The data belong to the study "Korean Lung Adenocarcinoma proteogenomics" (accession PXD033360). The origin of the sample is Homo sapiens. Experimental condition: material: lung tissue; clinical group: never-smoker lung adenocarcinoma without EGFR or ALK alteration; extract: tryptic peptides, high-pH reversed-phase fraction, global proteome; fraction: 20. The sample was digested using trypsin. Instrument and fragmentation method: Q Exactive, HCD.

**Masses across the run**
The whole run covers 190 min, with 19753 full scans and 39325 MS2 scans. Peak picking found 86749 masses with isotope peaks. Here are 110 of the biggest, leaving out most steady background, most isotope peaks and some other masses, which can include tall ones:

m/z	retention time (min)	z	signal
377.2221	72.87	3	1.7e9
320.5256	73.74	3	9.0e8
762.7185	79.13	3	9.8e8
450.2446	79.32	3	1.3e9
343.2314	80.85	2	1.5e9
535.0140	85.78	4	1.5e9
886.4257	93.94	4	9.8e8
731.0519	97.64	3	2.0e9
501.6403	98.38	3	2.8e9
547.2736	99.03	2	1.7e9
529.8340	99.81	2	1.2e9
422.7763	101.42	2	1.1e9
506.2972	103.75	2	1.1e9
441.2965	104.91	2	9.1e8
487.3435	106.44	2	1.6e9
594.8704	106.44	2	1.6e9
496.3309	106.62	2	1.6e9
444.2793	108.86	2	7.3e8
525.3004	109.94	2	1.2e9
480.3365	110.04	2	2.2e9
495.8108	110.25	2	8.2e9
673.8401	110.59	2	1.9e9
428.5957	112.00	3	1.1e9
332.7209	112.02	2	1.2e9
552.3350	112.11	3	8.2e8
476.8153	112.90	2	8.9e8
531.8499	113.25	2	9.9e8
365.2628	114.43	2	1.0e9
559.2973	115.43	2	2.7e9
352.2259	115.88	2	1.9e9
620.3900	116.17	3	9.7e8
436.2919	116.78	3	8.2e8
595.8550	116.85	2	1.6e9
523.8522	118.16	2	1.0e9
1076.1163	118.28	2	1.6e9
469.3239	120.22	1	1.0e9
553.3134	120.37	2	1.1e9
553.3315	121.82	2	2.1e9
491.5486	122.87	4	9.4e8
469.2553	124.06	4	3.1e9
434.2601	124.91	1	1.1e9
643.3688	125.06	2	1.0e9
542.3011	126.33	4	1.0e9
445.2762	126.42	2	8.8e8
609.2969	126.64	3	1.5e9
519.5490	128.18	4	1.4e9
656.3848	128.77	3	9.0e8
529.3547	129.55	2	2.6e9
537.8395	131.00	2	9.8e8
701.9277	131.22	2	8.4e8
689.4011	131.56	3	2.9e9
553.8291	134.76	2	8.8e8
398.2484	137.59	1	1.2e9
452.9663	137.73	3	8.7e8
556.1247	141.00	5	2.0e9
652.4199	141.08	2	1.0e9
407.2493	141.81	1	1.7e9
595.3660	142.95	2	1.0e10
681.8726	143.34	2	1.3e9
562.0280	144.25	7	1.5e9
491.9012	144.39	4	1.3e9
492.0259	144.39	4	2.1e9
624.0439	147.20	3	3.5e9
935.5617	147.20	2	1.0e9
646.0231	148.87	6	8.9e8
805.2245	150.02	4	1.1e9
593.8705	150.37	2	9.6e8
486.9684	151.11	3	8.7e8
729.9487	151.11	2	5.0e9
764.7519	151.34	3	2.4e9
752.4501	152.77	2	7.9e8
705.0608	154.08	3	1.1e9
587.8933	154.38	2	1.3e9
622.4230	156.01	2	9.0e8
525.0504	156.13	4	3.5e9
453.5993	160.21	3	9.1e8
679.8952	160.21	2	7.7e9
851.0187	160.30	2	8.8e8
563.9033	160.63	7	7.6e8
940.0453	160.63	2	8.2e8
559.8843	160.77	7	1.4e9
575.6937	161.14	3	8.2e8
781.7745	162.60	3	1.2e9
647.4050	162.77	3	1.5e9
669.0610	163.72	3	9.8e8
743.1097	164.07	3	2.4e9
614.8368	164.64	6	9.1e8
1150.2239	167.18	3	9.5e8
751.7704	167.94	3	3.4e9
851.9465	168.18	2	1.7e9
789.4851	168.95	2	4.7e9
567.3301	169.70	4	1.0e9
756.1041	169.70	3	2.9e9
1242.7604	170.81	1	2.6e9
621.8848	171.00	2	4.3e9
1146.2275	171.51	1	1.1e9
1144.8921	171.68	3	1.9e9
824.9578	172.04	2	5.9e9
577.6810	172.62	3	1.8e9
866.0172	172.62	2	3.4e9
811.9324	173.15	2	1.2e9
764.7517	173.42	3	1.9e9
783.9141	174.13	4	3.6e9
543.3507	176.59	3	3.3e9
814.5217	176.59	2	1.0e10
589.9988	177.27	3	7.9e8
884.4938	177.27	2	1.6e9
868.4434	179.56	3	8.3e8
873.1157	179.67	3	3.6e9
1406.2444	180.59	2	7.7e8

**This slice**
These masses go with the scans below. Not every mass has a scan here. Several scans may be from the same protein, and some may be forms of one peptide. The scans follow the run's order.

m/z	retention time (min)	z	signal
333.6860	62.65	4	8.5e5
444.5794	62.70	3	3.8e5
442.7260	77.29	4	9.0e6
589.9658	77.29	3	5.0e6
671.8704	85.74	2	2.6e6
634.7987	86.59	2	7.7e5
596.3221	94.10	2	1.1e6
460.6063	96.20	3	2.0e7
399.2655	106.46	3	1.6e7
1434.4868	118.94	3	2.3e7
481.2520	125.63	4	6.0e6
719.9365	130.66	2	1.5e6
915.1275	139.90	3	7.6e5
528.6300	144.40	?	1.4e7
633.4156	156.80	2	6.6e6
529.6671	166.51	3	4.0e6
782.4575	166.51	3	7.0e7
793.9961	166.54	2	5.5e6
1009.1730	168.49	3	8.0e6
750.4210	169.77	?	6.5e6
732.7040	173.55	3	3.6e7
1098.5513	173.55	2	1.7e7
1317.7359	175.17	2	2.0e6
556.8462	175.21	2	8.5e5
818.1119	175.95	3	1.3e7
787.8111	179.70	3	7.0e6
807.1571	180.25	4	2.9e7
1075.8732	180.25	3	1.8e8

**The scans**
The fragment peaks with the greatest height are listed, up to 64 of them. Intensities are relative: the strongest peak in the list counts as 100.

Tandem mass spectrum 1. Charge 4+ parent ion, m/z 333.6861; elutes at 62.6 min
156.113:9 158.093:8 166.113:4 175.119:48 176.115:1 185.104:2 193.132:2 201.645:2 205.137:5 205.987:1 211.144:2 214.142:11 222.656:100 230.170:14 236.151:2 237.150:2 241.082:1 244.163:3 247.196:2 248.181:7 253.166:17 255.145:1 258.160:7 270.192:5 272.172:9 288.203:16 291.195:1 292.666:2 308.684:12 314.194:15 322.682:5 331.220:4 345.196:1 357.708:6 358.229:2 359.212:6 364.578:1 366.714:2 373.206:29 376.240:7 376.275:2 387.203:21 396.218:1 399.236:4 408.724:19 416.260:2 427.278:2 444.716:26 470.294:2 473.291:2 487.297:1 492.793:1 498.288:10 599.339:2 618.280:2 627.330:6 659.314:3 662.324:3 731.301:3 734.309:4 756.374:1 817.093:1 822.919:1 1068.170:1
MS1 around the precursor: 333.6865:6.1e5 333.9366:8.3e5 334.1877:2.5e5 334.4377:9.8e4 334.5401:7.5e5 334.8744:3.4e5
Identified fragments:
y_1-NH3 158.093
y_2²⁺ 166.113
y_1 175.119
y_3-NH3²⁺ 214.142
y_3²⁺ 222.656
tag ion 230.170
b_2²⁺ 258.160
int. LR 270.192
y_2-NH3 314.194
b_3²⁺ 322.682
y_2 331.220
b_1 359.212
b_4²⁺ 387.203
y_3-NH3 427.278
b_5²⁺ 444.716
b_2-NH3 498.288
b_3-NH3 627.330
b_4-NH3 756.374
First choice: (+229.16)-EREEDLRR (very high)
Source protein: Ras-related GTP-binding protein A (RRAGA, Q7L523) (or a close relative)

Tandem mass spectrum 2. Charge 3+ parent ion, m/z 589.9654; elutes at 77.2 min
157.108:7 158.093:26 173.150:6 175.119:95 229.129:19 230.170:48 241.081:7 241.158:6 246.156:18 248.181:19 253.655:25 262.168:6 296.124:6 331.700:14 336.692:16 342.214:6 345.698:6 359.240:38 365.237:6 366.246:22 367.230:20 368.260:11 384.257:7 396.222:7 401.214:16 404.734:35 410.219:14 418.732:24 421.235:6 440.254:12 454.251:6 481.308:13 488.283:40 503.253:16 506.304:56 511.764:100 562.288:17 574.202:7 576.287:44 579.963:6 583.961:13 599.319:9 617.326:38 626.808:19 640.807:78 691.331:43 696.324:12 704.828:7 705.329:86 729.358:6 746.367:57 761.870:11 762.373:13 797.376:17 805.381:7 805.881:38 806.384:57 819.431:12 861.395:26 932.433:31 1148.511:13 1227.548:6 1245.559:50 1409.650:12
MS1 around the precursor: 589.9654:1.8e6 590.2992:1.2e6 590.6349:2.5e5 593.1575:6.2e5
Identified fragments:
y_1-H2O 157.108
y_1-NH3 158.093
y_1 175.119
y_2-NH3 229.129
tag ion 230.170
y_2 246.156
b_2-NH3²⁺ 253.655
b_2²⁺ 262.168
y_3-NH3 342.214
b_4-NH3²⁺ 345.698
y_3 359.240
b_1 367.230
b_5-NH3²⁺ 410.219
b_5²⁺ 418.732
b_6²⁺ 454.251
y_4 488.283
b_7-NH3²⁺ 503.253
b_2-NH3 506.304
b_7²⁺ 511.764
b_8²⁺ 576.287
precursor-H2O³⁺ 583.961
y_5-H2O 599.319
y_5 617.326
b_9²⁺ 640.807
b_10-H2O²⁺ 696.324
b_10²⁺ 705.329
y_6 746.367
b_11²⁺ 761.870
b_11²⁺ isotope 762.373
b_5-NH3 819.431
y_7 861.395
y_8 932.433
y_10 1148.511
y_11-H2O 1227.548
y_11 1245.559
b_10 1409.650
First choice: (+229.16)-HRPSEADEEELAR (very high)
Source protein: AP-3 complex subunit delta-1 (AP3D1, O14617)

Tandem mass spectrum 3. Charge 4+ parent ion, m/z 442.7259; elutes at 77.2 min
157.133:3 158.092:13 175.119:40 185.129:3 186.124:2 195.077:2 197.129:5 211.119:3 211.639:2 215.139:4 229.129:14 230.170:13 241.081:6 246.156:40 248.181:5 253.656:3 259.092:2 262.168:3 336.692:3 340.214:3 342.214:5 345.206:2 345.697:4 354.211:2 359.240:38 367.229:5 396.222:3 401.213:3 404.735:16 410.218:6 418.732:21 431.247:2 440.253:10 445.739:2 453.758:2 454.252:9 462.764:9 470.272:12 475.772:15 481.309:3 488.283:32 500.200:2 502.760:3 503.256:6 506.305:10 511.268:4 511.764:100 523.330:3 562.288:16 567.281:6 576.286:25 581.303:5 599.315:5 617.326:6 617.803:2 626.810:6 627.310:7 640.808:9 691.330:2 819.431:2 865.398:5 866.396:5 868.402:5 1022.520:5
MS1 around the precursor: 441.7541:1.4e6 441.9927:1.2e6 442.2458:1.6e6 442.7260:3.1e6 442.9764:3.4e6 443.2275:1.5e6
The same neutral mass as scan 2, at another charge and at about the same time. The peaks in common include scan 2's b_7²⁺, b_8²⁺, b_9²⁺, y_1, y_2, y_3, y_4 and y_5.
Identified fragments:
int. LA-CO 157.133
y_1-NH3 158.092
y_1 175.119
int. LA 185.129
y_2-NH3 229.129
tag ion 230.170
int. EE-H2O 241.081
y_2 246.156
b_2-NH3²⁺ 253.656
int. EE 259.092
b_2²⁺ 262.168
y_3-NH3 342.214
b_4-H2O²⁺ 345.206
b_4-NH3²⁺ 345.697
b_4²⁺ 354.211
y_3 359.240
b_1 367.229
b_5-NH3²⁺ 410.218
b_5²⁺ 418.732
b_6-NH3²⁺ 445.739
b_6²⁺ 454.252
y_4-H2O 470.272
y_4 488.283
int. PSEAD 500.200
b_7-H2O²⁺ 502.760
b_7-NH3²⁺ 503.256
b_2-NH3 506.305
b_7²⁺ 511.764
b_2 523.330
b_8-H2O²⁺ 567.281
b_8²⁺ 576.286
y_5-H2O 599.315
y_5 617.326
b_9²⁺ 640.808
b_5-NH3 819.431
b_7 1022.520
First choice: (+229.16)-HRPSEADEEELAR (very high)
Source protein: AP-3 complex subunit delta-1 (AP3D1, O14617)

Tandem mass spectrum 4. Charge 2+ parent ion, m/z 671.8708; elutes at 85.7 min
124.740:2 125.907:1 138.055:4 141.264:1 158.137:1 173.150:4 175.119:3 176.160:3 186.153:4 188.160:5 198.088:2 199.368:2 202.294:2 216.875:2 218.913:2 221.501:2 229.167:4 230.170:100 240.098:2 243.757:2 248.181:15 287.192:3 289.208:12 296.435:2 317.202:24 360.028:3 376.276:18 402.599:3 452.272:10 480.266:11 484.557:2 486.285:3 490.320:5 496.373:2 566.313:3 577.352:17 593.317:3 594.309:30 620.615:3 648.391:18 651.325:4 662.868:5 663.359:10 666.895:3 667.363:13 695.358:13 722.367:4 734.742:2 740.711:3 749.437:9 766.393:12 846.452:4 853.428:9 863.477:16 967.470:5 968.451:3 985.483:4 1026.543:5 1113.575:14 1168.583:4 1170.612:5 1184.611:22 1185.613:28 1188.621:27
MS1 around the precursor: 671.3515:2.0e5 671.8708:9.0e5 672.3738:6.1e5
Identified fragments:
tag ion 230.170
a_1 289.208
b_1 317.202
y_1 376.276
a_2 452.272
b_2 480.266
y_2 490.320
a_3 566.313
y_3 577.352
b_3 594.309
y_4 648.391
precursor-H2O²⁺ 662.868
precursor-NH3²⁺ 663.359
a_4 667.363
b_4 695.358
y_5 749.437
b_5 766.393
y_6-NH3 846.452
b_6 853.428
y_6 863.477
b_7 967.470
y_7 1026.543
First choice: (+229.16)-SYNTASNK(+229.16) (very high)
Source protein: Large ribosomal subunit protein eL34 (RPL34, P49207)

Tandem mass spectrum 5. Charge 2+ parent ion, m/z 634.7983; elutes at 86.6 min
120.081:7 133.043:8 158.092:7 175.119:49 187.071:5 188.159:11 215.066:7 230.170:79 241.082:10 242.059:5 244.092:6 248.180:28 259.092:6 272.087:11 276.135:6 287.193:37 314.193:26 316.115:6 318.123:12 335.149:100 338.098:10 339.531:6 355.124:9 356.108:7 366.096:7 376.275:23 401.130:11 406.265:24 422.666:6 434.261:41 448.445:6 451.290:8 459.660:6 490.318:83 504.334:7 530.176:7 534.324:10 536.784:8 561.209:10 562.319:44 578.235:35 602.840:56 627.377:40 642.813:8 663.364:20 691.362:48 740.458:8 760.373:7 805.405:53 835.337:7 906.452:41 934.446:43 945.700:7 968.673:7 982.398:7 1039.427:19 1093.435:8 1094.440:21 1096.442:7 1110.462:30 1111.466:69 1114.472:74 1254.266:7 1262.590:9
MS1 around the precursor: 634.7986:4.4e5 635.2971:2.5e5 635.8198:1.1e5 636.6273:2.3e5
Identified fragments:
imm F 120.081
imm C(cam) 133.043
y_1-NH3 158.092
y_1 175.119
tag ion 230.170
b_1 287.193
y_2-NH3 318.123
y_2 335.149
a_2 406.265
b_2 434.261
a_3 534.324
y_4-NH3 561.209
b_3 562.319
y_4 578.235
a_4 663.364
b_4 691.362
b_5 805.405
y_6 835.337
a_6 906.452
b_6 934.446
y_7 982.398
First choice: (+229.16)-GFQENEC(+57.02)R (very high)
Source protein: Vacuolar protein sorting-associated protein 41 homolog (VPS41, P49754)

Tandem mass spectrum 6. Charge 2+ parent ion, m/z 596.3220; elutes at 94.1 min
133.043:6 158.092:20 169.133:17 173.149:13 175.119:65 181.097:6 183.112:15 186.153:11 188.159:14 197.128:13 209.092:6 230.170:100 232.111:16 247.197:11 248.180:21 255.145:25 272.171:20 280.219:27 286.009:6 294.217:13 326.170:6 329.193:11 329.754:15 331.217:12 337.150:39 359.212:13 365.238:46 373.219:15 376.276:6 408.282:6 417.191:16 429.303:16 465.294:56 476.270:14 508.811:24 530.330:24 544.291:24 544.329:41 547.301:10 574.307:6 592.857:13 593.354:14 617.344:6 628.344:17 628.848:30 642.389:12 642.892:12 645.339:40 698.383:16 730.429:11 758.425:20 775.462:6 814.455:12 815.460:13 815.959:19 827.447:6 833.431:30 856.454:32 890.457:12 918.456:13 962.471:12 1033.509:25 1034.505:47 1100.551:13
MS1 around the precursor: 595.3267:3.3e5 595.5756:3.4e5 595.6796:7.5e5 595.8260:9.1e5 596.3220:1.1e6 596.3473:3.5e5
Identified fragments:
imm C(cam) 133.043
y_1-NH3 158.092
y_1 175.119
tag ion 230.170
a_1 331.217
b_1 359.212
y_3-NH3 417.191
b_3 544.291
y_4 547.301
a_4 617.344
b_4 645.339
a_5 730.429
b_5 758.425
y_7 833.431
a_6 890.457
b_6 918.456
First choice: (+229.16)-EGQTIC(+57.02)VR (very high)
Source protein: Protein arginine N-methyltransferase 5 (PRMT5, O14744)

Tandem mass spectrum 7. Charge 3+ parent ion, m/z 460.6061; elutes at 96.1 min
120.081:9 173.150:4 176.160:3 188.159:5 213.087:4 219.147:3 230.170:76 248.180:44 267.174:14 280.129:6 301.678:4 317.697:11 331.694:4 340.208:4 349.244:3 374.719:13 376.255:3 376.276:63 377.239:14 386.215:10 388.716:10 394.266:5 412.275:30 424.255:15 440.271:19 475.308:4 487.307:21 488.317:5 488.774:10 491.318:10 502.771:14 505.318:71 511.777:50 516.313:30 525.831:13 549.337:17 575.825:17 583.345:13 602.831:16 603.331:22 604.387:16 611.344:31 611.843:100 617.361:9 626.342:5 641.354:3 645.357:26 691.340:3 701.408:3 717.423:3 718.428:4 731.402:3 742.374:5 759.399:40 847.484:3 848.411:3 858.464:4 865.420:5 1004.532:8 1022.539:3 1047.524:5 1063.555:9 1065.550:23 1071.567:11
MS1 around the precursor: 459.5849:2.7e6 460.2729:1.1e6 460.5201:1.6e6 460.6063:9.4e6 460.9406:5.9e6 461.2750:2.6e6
Identified fragments:
imm F 120.081
tag ion 230.170
b_2²⁺ 267.174
b_3²⁺ 331.694
a_1 349.244
y_1 376.276
b_1 377.239
b_4²⁺ 388.716
y_2-H2O 487.307
b_6²⁺ 502.771
y_2 505.318
b_2-NH3 516.313
y_3 604.387
b_3-NH3 645.357
y_4-NH3 701.408
y_4 718.428
b_4-NH3 759.399
b_5-NH3 858.464
b_6 1004.532
First choice: (+229.16)-FRENVEK(+229.16) (very high)
Source protein: Transmembrane 9 superfamily member 1 (TM9SF1, O15321)

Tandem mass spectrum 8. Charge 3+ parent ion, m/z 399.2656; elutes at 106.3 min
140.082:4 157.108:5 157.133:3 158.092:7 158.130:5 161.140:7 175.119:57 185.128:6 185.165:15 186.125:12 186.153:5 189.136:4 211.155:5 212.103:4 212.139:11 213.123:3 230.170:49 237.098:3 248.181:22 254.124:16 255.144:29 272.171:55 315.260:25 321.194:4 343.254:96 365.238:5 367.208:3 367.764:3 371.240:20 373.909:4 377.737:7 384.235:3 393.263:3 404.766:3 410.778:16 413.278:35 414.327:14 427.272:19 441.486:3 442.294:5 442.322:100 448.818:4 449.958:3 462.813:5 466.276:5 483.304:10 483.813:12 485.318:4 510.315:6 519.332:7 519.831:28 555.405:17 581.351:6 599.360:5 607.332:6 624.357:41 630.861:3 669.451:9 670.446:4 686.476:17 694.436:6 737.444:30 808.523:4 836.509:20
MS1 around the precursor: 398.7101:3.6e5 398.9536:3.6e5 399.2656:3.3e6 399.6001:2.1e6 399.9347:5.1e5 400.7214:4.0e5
Identified fragments:
y_1-H2O 157.108
y_1-NH3 158.092
y_1 175.119
y_3²⁺ 186.125
tag ion 230.170
y_2-NH3 255.144
y_2 272.171
a_1 315.260
y_5²⁺ 321.194
b_1 343.254
y_3 371.240
y_6²⁺ 377.737
int. INR 384.235
precursor-H2O³⁺ 393.263
b_5-NH3²⁺ 404.766
b_5²⁺ 413.278
a_2 414.327
y_7²⁺ 427.272
b_2 442.322
b_6²⁺ 462.813
int. VINR 483.304
y_4-NH3 510.315
b_3 555.405
y_5-NH3 624.357
b_4 669.451
y_6-NH3 737.444
b_5-NH3 808.523
y_7-NH3 836.509
First choice: (+229.16)-LVINRVPR (very high)
Source protein: EARP and GARP complex-interacting protein 1 (EIPR1, Q53HC9)

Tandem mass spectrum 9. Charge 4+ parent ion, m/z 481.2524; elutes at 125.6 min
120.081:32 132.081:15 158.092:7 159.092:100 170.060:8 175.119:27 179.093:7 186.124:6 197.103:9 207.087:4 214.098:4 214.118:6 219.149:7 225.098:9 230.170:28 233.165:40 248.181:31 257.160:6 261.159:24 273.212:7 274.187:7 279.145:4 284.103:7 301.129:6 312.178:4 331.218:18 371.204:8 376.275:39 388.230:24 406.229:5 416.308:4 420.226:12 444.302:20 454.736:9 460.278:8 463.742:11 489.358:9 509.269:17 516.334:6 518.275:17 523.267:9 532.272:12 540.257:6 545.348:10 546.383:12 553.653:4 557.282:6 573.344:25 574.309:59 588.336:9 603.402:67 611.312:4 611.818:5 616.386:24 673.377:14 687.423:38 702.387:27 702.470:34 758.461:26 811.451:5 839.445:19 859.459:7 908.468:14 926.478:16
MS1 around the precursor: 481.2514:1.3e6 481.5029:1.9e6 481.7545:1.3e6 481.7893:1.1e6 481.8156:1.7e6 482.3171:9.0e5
Identified fragments:
y_1-NH3 158.092
imm W 159.092
y_1 175.119
int. NV-CO 186.124
int. HS-CO 197.103
int. HS-H2O 207.087
int. NV 214.118
int. HS 225.098
tag ion 230.170
y_2-NH3 257.160
y_2 274.187
y_4-NH3²⁺ 279.145
int. WN 301.129
b_1 331.218
y_3-NH3 371.204
y_3 388.230
a_2 416.308
b_5²⁺ 420.226
b_2 444.302
b_6-H2O²⁺ 454.736
b_6²⁺ 463.742
b_7-H2O²⁺ 523.267
b_7²⁺ 532.272
a_3 545.348
y_4-NH3 557.282
b_3 573.344
y_4 574.309
y_5 673.377
b_4 702.387
a_5 811.451
b_5 839.445
y_6 859.459
b_6-H2O 908.468
b_6 926.478
First choice: (+229.16)-TLEEHSHWVWNVR (very high)
Source protein: EARP and GARP complex-interacting protein 1 (EIPR1, Q53HC9)

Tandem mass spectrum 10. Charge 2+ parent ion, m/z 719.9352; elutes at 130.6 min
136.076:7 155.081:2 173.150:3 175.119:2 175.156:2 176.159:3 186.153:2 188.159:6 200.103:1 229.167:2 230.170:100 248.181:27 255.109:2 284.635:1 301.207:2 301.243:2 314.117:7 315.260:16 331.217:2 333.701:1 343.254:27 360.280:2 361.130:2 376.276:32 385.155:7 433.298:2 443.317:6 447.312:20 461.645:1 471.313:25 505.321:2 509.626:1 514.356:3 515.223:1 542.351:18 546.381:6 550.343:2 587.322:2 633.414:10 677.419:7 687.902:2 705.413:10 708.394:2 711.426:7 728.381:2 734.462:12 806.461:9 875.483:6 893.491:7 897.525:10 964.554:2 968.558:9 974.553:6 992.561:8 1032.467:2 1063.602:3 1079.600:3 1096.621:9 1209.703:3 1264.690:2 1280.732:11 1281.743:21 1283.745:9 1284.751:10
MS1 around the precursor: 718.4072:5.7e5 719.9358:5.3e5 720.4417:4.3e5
Identified fragments:
imm Y 136.076
int. QA 200.103
tag ion 230.170
a_1 315.260
b_1 343.254
y_1 376.276
a_2 443.317
y_2 447.312
b_2 471.313
a_3 514.356
b_3 542.351
y_3 546.381
y_4 633.414
a_4 677.419
b_4 705.413
precursor-NH3²⁺ 711.426
y_5 734.462
b_5 806.461
b_6-H2O 875.483
b_6 893.491
y_6 897.525
y_7 968.558
b_7-H2O 974.553
b_7 992.561
b_8 1063.602
y_8-NH3 1079.600
y_8 1096.621
First choice: (+229.16)-LQAYTSVAK(+229.16) (very high)
Source protein: Nck-associated protein 1-like (NCKAP1L, P55160)

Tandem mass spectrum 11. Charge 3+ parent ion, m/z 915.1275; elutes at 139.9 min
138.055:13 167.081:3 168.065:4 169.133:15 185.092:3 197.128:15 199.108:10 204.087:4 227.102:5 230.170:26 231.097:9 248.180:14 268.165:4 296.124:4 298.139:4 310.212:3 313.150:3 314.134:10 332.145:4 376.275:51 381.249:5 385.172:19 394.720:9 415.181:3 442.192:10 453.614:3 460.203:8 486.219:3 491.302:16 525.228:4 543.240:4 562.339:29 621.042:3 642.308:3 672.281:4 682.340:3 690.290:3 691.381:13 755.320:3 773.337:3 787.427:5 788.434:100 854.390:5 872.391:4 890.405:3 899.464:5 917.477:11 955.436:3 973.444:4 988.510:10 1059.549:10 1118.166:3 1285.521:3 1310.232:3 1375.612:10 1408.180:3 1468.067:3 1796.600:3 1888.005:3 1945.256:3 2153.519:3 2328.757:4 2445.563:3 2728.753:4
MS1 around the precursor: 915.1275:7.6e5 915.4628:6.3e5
Identified fragments:
int. PS-H2O 167.081
int. PV-CO 169.133
int. PS 185.092
int. PV 197.128
int. TP 199.108
int. EP 227.102
tag ion 230.170
b_2 231.097
int. APV 268.165
int. EAP 298.139
int. PVL 310.212
b_3-H2O 314.134
b_3 332.145
y_1 376.275
int. APVL 381.249
int. PSEA 385.172
y_5²⁺ 394.720
int. TPSE 415.181
b_5-H2O 442.192
b_5 460.203
y_2 491.302
b_6-H2O 543.240
y_3 562.339
b_7-H2O 672.281
b_7 690.290
y_4 691.381
b_8-H2O 773.337
y_5 788.434
b_9-H2O 872.391
b_9 890.405
y_6-H2O 899.464
y_6 917.477
b_10-H2O 973.444
y_7 988.510
y_8 1059.549
b_14 1375.612
First choice: TETGATETVTPSEAPVLAAEPEADK(+229.16) (very high)
Source protein: Thioredoxin domain-containing protein 5 (TXNDC5, Q8NBS9)

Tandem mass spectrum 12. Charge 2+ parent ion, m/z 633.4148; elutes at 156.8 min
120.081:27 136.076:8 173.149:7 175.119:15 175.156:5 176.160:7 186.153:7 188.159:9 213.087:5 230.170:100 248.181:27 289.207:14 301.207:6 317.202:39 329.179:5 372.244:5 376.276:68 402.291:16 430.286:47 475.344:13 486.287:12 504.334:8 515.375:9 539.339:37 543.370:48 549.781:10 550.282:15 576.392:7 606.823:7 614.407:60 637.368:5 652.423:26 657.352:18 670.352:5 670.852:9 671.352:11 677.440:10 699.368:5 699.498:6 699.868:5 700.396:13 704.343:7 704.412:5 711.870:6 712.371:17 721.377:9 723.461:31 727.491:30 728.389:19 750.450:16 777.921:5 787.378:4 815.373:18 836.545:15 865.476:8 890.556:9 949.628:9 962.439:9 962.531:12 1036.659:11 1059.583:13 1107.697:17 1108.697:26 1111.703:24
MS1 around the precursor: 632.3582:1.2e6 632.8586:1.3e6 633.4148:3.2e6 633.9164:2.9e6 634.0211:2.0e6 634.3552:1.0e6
Identified fragments:
imm Y 136.076
tag ion 230.170
a_1 289.207
b_1 317.202
y_1 376.276
a_2 402.291
b_2 430.286
a_3 515.375
y_2 539.339
b_3 543.370
b_4 614.407
y_3 652.423
a_5 699.498
y_4 723.461
b_5 727.491
y_5 836.545
b_6 890.556
y_6 949.628
First choice: (+229.16)-SLLALYK(+229.16) (very high)
Source protein: Small ribosomal subunit protein uS12 (RPS23, P62266)

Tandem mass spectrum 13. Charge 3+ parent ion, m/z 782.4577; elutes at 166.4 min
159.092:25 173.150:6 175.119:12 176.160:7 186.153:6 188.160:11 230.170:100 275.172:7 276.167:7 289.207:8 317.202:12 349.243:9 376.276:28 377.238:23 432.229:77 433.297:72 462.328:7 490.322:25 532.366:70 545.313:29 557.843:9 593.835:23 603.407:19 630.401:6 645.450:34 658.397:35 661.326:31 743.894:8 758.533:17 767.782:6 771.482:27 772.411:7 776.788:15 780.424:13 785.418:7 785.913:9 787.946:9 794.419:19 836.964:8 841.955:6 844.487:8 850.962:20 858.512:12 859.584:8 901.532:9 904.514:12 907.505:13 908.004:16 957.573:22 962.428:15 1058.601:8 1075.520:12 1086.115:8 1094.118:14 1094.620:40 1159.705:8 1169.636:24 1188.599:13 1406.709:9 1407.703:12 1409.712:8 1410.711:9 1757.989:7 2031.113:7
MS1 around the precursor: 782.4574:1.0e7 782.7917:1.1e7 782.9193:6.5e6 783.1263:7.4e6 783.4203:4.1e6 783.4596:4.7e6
Identified fragments:
imm W 159.092
tag ion 230.170
a_1 289.207
b_1 317.202
y_1 376.276
b_2 432.229
y_2 433.297
y_3 532.366
b_3 545.313
b_9²⁺ 593.835
a_4 630.401
y_4 645.450
b_4 658.397
b_11²⁺ 743.894
y_5 758.533
b_5 771.482
precursor-NH3³⁺ 776.788
b_12-H2O²⁺ 785.418
b_12-NH3²⁺ 785.913
y_12²⁺ 787.946
b_12²⁺ 794.419
b_13-H2O²⁺ 841.955
y_13²⁺ 844.487
b_13²⁺ 850.962
b_6 858.512
y_6 859.584
b_14²⁺ 907.505
b_14²⁺ isotope 908.004
y_15²⁺ 957.573
y_8 1159.705
b_9-NH3 1169.636
First choice: (+229.16)-SDLLLSGRDWNTLIVGK(+229.16) (very high)
Source protein: Protein arginine N-methyltransferase 5 (PRMT5, O14744)

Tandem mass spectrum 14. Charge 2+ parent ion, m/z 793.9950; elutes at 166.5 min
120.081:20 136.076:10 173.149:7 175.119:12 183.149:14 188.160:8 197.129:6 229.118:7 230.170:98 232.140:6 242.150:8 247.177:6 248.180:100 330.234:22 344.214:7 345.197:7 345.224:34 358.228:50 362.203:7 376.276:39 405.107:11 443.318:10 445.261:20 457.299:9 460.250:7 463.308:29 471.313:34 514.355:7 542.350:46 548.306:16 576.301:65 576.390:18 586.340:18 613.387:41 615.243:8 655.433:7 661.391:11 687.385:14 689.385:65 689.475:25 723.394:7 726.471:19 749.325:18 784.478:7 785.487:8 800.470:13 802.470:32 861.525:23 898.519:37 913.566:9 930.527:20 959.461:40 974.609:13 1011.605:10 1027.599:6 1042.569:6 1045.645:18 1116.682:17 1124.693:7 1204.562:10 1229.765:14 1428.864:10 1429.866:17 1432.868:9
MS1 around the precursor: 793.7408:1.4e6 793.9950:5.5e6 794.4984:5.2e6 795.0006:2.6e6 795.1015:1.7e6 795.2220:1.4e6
Identified fragments:
tag ion 230.170
int. ALG 242.150
a_1 330.234
b_1 358.228
y_1 376.276
a_2 443.318
y_2 463.308
b_2 471.313
a_3 514.355
b_3 542.350
y_3 576.390
b_4 613.387
y_4 689.475
b_5 726.471
precursor-NH3²⁺ 785.487
y_6 861.525
b_7 898.519
y_7 974.609
b_8 1011.605
y_8 1045.645
y_9 1116.682
b_9 1124.693
y_10 1229.765
First choice: (+229.16)-QLAALGDILSK(+229.16) (very high)
Source protein: Rho guanine nucleotide exchange factor 11 (ARHGEF11, O15085)

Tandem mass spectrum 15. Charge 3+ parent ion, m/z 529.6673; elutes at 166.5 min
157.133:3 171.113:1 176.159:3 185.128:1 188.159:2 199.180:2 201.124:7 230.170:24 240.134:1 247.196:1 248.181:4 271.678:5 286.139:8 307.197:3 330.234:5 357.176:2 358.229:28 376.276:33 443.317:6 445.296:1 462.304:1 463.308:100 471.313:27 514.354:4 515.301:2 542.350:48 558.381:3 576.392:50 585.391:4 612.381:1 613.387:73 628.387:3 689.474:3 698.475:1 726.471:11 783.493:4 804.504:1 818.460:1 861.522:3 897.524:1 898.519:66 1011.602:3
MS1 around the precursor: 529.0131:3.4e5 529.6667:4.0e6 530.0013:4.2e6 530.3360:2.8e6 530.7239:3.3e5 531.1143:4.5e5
The same neutral mass as scan 14, in a different charge state and at about the same time. Shared peaks include scan 14's b_5, b_7, b_8, y_1, y_2, y_3, y_4 and y_6.
Identified fragments:
int. LA-CO 157.133
int. LG 171.113
int. LA 185.128
int. LS 201.124
tag ion 230.170
int. LGD 286.139
a_1 330.234
int. ALGD 357.176
b_1 358.229
y_1 376.276
a_2 443.317
y_2-H2O 445.296
y_2 463.308
b_2 471.313
a_3 514.354
b_3 542.350
y_3-H2O 558.381
y_3 576.392
a_4 585.391
b_4 613.387
y_4 689.474
a_5 698.475
b_5 726.471
b_6 783.493
y_5 804.504
y_6 861.522
b_7 898.519
b_8 1011.602
First choice: (+229.16)-QLAALGDILSK(+229.16) (very high)
Source protein: Rho guanine nucleotide exchange factor 11 (ARHGEF11, O15085)

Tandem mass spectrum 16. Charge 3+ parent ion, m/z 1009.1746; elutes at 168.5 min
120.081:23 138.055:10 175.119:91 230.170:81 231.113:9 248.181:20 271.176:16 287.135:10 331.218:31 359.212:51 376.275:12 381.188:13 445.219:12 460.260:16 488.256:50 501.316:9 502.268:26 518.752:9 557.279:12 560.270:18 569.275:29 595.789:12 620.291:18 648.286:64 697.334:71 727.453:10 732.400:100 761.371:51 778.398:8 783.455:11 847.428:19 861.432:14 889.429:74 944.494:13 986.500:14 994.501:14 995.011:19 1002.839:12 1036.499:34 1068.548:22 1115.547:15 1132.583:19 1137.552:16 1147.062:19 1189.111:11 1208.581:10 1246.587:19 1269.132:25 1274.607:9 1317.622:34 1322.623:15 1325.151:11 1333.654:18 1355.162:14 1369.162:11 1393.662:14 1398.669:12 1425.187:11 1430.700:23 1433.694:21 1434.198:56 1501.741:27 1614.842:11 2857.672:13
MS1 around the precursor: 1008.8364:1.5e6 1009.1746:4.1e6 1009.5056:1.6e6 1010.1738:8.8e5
Identified fragments:
imm F 120.081
y_1 175.119
tag ion 230.170
y_2-NH3 271.176
int. TAN 287.135
a_1 331.218
b_1 359.212
a_2 460.260
b_2 488.256
y_5 501.316
y_10²⁺ 502.268
a_3 620.291
b_3 648.286
y_8 732.400
b_4 761.371
y_9 847.428
a_5 861.432
b_5 889.429
y_19²⁺ 944.494
y_10-NH3 986.500
y_20²⁺ 995.011
precursor-H2O³⁺ 1002.839
b_6 1036.499
y_21²⁺ 1068.548
y_11-NH3 1115.547
b_7 1137.552
b_18²⁺ 1147.062
y_23²⁺ 1189.111
b_8 1208.581
y_12-NH3 1246.587
y_24²⁺ 1269.132
y_13-NH3 1317.622
b_9 1322.623
y_25-NH3²⁺ 1325.151
y_25²⁺ 1333.654
b_24²⁺ 1369.162
b_10 1393.662
y_14-NH3 1430.700
y_15-NH3 1501.741
First choice: (+229.16)-EEC(+57.02)LQFTANALALAMERDGSSGGVIR picked at isotope +1 (very high)
Source protein: Proteasome subunit beta type-6 (PSMB6, P28072)

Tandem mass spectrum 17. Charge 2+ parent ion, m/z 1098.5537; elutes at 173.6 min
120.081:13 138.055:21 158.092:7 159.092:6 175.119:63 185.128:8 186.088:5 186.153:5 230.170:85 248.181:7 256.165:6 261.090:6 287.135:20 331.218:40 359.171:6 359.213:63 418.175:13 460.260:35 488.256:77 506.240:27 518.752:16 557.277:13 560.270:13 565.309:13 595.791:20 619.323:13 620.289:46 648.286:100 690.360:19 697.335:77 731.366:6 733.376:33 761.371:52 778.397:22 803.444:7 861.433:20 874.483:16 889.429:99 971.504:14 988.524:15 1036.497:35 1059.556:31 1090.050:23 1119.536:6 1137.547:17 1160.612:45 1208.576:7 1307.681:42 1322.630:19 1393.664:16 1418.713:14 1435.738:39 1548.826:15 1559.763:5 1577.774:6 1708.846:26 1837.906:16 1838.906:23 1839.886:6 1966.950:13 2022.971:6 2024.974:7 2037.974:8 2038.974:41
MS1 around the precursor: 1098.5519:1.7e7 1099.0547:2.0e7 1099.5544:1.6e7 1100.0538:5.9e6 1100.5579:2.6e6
Identified fragments:
imm F 120.081
y_1-NH3 158.092
y_1 175.119
int. AL 185.128
int. AN 186.088
tag ion 230.170
int. ALA 256.165
int. ME 261.090
y_2-NH3 287.135
a_1 331.218
b_1 359.213
y_3-NH3 418.175
a_2 460.260
b_2 488.256
y_4 506.240
y_5 619.323
a_3 620.289
b_3 648.286
y_6 690.360
a_4 733.376
b_4 761.371
y_7 803.444
a_5 861.433
y_8 874.483
b_5 889.429
y_9-NH3 971.504
y_9 988.524
b_6 1036.497
y_10 1059.556
precursor-NH3²⁺ 1090.050
b_7-H2O 1119.536
b_7 1137.547
y_11 1160.612
b_8 1208.576
y_12 1307.681
b_9 1322.630
b_10 1393.664
y_13-NH3 1418.713
y_13 1435.738
y_14 1548.826
b_12-H2O 1559.763
b_12 1577.774
y_15 1708.846
y_16 1837.906
y_16 isotope 1838.906
First choice: (+229.16)-EEC(+57.02)LQFTANALALAMER (very high)
Source protein: Proteasome subunit beta type-6 (PSMB6, P28072)

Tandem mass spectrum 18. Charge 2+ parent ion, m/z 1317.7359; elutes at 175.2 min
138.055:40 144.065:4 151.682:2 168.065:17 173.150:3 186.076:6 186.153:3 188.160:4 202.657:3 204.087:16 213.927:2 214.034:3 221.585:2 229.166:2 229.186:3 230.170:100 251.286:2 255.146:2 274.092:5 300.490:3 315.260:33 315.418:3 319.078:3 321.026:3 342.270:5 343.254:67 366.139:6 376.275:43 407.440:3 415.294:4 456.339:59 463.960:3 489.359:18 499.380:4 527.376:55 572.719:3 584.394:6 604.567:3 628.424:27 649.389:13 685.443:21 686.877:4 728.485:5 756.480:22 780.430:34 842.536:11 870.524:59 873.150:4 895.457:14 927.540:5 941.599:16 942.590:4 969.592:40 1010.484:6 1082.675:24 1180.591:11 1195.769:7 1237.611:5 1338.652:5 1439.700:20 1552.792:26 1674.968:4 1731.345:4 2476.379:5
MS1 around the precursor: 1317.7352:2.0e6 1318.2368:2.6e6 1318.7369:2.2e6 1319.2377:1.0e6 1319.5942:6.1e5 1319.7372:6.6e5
Identified fragments:
tag ion 230.170
a_1 315.260
b_1 343.254
y_1 376.275
b_2 456.339
y_2 489.359
a_3 499.380
b_3 527.376
b_4 628.424
y_3 649.389
b_5 685.443
a_6 728.485
b_6 756.480
y_4 780.430
b_7 870.524
y_5 895.457
a_8 941.599
b_8 969.592
y_6 1010.484
b_9 1082.675
y_8 1180.591
b_10 1195.769
y_9 1237.611
y_10 1338.652
y_11 1439.700
y_12 1552.792
First choice: (+229.16)-ILATGANVILTTGGIDDMC(+57.02)LK(+229.16) (very high)
Source protein: T-complex protein 1 subunit alpha (TCP1, P17987)

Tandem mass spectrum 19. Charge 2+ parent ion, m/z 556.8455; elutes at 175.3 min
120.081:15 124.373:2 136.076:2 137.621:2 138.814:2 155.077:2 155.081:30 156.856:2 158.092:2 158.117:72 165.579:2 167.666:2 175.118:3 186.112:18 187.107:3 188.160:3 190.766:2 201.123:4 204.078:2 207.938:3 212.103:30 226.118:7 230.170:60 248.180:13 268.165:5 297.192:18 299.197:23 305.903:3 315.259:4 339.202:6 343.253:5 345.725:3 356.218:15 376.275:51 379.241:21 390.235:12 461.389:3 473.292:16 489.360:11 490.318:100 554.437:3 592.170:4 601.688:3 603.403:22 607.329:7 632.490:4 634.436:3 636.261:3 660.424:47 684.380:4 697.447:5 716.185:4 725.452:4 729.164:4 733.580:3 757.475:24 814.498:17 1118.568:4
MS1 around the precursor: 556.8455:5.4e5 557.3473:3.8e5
Identified fragments: -
First choice: none found

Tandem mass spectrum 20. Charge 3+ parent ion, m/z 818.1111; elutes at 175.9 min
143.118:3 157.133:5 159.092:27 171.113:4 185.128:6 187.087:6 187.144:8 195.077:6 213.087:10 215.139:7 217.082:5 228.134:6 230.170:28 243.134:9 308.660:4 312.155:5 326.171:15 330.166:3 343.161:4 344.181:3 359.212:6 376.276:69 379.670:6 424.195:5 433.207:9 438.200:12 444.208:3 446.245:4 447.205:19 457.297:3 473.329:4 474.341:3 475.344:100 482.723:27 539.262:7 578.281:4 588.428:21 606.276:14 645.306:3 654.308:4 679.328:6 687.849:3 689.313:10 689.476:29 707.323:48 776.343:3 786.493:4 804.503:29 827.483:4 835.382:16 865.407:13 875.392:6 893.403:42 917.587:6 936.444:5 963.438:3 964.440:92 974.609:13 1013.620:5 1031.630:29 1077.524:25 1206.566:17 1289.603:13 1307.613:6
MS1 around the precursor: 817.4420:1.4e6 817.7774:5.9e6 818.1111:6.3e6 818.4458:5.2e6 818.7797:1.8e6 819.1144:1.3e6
Identified fragments:
int. LG-CO 143.118
int. AL-CO 157.133
imm W 159.092
int. LG 171.113
int. AL 185.128
int. TL-CO 187.144
int. TL 215.139
int. DT 217.082
int. LGG 228.134
tag ion 230.170
int. LE 243.134
int. LDT-H2O 312.155
int. LET-H2O 326.171
int. LDT 330.166
int. GGLD 343.161
int. LET 344.181
b_1 359.212
y_1 376.276
b_2 446.245
y_2 475.344
a_3 578.281
y_3 588.428
b_3 606.276
a_4 679.328
b_4-H2O 689.313
y_4 689.476
b_4 707.323
y_5-H2O 786.493
y_5 804.503
a_5 865.407
b_5-H2O 875.392
b_5 893.403
y_6 917.587
a_6 936.444
b_6 964.440
y_7 974.609
y_8-H2O 1013.620
y_8 1031.630
b_7 1077.524
b_8 1206.566
b_9-H2O 1289.603
b_9 1307.613
First choice: (+229.16)-ESC(+57.02)TWALETLGGLDTIVK(+229.16) picked at isotope +1 (very high)
Source protein: Brefeldin A-inhibited guanine nucleotide-exchange protein 3 (ARFGEF3, Q5TH69)

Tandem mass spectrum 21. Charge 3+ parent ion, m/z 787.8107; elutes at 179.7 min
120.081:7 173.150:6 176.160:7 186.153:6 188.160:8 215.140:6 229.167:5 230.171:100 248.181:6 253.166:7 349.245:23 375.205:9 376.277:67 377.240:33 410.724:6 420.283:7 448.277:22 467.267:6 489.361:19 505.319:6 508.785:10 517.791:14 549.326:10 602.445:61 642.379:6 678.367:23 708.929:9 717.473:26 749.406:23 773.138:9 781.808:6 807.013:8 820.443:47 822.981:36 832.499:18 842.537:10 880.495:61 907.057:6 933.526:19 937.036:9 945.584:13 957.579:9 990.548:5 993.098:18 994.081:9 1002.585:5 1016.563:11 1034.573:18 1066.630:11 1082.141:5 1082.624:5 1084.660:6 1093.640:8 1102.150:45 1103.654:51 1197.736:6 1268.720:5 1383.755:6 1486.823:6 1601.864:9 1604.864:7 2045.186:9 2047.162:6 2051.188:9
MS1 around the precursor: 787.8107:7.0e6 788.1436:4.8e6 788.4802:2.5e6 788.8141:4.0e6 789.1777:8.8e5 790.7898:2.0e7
Identified fragments:
imm F 120.081
int. IT 215.140
tag ion 230.171
a_1 349.245
y_1 376.277
b_1 377.240
a_2 420.283
b_2 448.277
y_2 489.361
b_3 549.326
y_3 602.445
b_4 678.367
b_11²⁺ 708.929
y_4 717.473
b_5 749.406
precursor-H2O³⁺ 781.808
y_12²⁺ 807.013
b_6 820.443
b_13²⁺ 822.981
y_5 832.499
y_13²⁺ 842.537
b_14²⁺ 880.495
y_14²⁺ 907.057
b_7 933.526
b_15²⁺ 937.036
y_6 945.584
y_15²⁺ 957.579
y_16²⁺ 993.098
b_8-H2O 1016.563
b_8 1034.573
y_7-NH3 1084.660
y_8-NH3 1197.736
First choice: (+229.16)-FATEAAITILRIDDLIK(+229.16) (very high)
Source protein: T-complex protein 1 subunit alpha (TCP1, P17987)

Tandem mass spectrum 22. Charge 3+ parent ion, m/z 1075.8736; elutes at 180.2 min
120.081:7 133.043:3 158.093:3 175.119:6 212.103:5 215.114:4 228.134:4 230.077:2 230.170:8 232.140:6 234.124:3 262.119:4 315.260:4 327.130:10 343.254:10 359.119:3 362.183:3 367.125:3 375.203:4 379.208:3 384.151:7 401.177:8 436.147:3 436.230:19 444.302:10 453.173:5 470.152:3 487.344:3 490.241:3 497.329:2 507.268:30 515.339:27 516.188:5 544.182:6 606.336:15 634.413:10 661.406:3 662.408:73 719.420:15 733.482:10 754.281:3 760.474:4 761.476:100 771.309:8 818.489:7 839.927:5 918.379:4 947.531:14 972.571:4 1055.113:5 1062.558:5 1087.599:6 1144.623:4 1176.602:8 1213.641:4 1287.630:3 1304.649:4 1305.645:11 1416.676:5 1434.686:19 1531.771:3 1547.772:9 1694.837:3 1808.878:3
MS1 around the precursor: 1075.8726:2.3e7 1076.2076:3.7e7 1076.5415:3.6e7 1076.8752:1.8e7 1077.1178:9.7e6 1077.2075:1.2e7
Identified fragments:
imm F 120.081
imm C(cam) 133.043
y_1-NH3 158.093
y_1 175.119
int. PN 212.103
y_2-NH3 215.114
int. LN 228.134
int. ND 230.077
tag ion 230.170
y_2 232.140
int. NF-CO 234.124
int. NF 262.119
a_1 315.260
int. PND 327.130
b_1 343.254
int. END 359.119
y_3-NH3 362.183
int. LNF 375.203
y_3 379.208
int. PNDG 384.151
y_4 436.230
b_2 444.302
a_3 487.344
y_5-NH3 490.241
b_3-H2O 497.329
y_5 507.268
b_3 515.339
int. PNDGC(+57.02) 544.182
y_6 606.336
a_4 634.413
b_4 662.408
y_7 719.420
a_5 733.482
b_5 761.476
y_8 818.489
y_9 947.531
b_7 972.571
y_10 1062.558
b_8 1087.599
b_9 1144.623
y_11 1176.602
b_10-NH3 1287.630
b_10 1304.649
y_12 1305.645
y_13-H2O 1416.676
y_13 1434.686
b_12 1531.771
y_14 1547.772
y_15 1694.837
y_16 1808.878
First choice: (+229.16)-ITAFVPNDGC(+57.02)LNFIEENDEVLVAGFGR (very high)
Source protein: Small ribosomal subunit protein uS12 (RPS23, P62266)

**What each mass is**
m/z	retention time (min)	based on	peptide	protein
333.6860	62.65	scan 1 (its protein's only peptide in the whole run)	(+229.16)-EREEDLRR	RRAGA (or a close relative) (rests on one peptide)
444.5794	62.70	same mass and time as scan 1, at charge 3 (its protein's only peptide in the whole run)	(+229.16)-EREEDLRR	RRAGA (or a close relative) (rests on one peptide)
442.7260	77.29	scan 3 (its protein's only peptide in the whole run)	(+229.16)-HRPSEADEEELAR	AP3D1 (rests on one peptide)
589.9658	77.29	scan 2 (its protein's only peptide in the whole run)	(+229.16)-HRPSEADEEELAR	AP3D1 (rests on one peptide)
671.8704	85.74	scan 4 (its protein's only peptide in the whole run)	(+229.16)-SYNTASNK(+229.16)	RPL34 (rests on one peptide)
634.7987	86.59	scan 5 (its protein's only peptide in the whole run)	(+229.16)-GFQENEC(+57.02)R	VPS41 (rests on one peptide)
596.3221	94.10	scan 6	(+229.16)-EGQTIC(+57.02)VR	PRMT5
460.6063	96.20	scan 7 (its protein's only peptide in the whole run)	(+229.16)-FRENVEK(+229.16)	TM9SF1 (rests on one peptide)
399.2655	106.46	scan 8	(+229.16)-LVINRVPR	EIPR1
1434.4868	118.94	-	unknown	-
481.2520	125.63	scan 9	(+229.16)-TLEEHSHWVWNVR	EIPR1
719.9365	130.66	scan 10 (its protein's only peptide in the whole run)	(+229.16)-LQAYTSVAK(+229.16)	NCKAP1L (rests on one peptide)
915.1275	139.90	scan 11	TETGATETVTPSEAPVLAAEPEADK(+229.16)	TXNDC5
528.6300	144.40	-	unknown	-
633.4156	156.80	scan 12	(+229.16)-SLLALYK(+229.16)	RPS23
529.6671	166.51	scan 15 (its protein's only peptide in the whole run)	(+229.16)-QLAALGDILSK(+229.16)	ARHGEF11 (rests on one peptide)
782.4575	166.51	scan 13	(+229.16)-SDLLLSGRDWNTLIVGK(+229.16)	PRMT5
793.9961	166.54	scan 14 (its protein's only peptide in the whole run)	(+229.16)-QLAALGDILSK(+229.16)	ARHGEF11 (rests on one peptide)
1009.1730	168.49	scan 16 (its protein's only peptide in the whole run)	(+229.16)-EEC(+57.02)LQFTANALALAMERDGSSGGVIR picked at isotope +1	PSMB6 (rests on one peptide)
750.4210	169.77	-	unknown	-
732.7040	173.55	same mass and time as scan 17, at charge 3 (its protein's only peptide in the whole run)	(+229.16)-EEC(+57.02)LQFTANALALAMER	PSMB6 (rests on one peptide)
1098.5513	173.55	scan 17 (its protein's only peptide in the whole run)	(+229.16)-EEC(+57.02)LQFTANALALAMER	PSMB6 (rests on one peptide)
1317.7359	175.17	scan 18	(+229.16)-ILATGANVILTTGGIDDMC(+57.02)LK(+229.16)	TCP1
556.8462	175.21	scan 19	unknown	-
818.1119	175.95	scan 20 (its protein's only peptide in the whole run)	(+229.16)-ESC(+57.02)TWALETLGGLDTIVK(+229.16) picked at isotope +1	ARFGEF3 (rests on one peptide)
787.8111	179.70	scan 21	(+229.16)-FATEAAITILRIDDLIK(+229.16)	TCP1
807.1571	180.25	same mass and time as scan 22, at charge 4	(+229.16)-ITAFVPNDGC(+57.02)LNFIEENDEVLVAGFGR	RPS23
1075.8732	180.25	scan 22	(+229.16)-ITAFVPNDGC(+57.02)LNFIEENDEVLVAGFGR	RPS23

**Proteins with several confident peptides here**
- Scans 6 and 13: 2 peptides of Protein arginine N-methyltransferase 5 (PRMT5, O14744). These scans cover residues 69-85 and 594-601 of its 637 residues.
- Scans 8 and 9: 2 peptides of EARP and GARP complex-interacting protein 1 (EIPR1, Q53HC9). These scans cover residues 267-279 and 372-379 of its 387 residues.
- Scans 12 and 22: 2 peptides of Small ribosomal subunit protein uS12 (RPS23, P62266). These scans cover residues 81-107 and 129-135 of its 143 residues.
- Scans 16 and 17: 2 peptides of Proteasome subunit beta type-6 (PSMB6, P28072). These scans cover residues 184-209 of its 239 residues.
- Scans 18 and 21: 2 peptides of T-complex protein 1 subunit alpha (TCP1, P17987). These scans cover residues 278-298 and 516-532 of its 556 residues.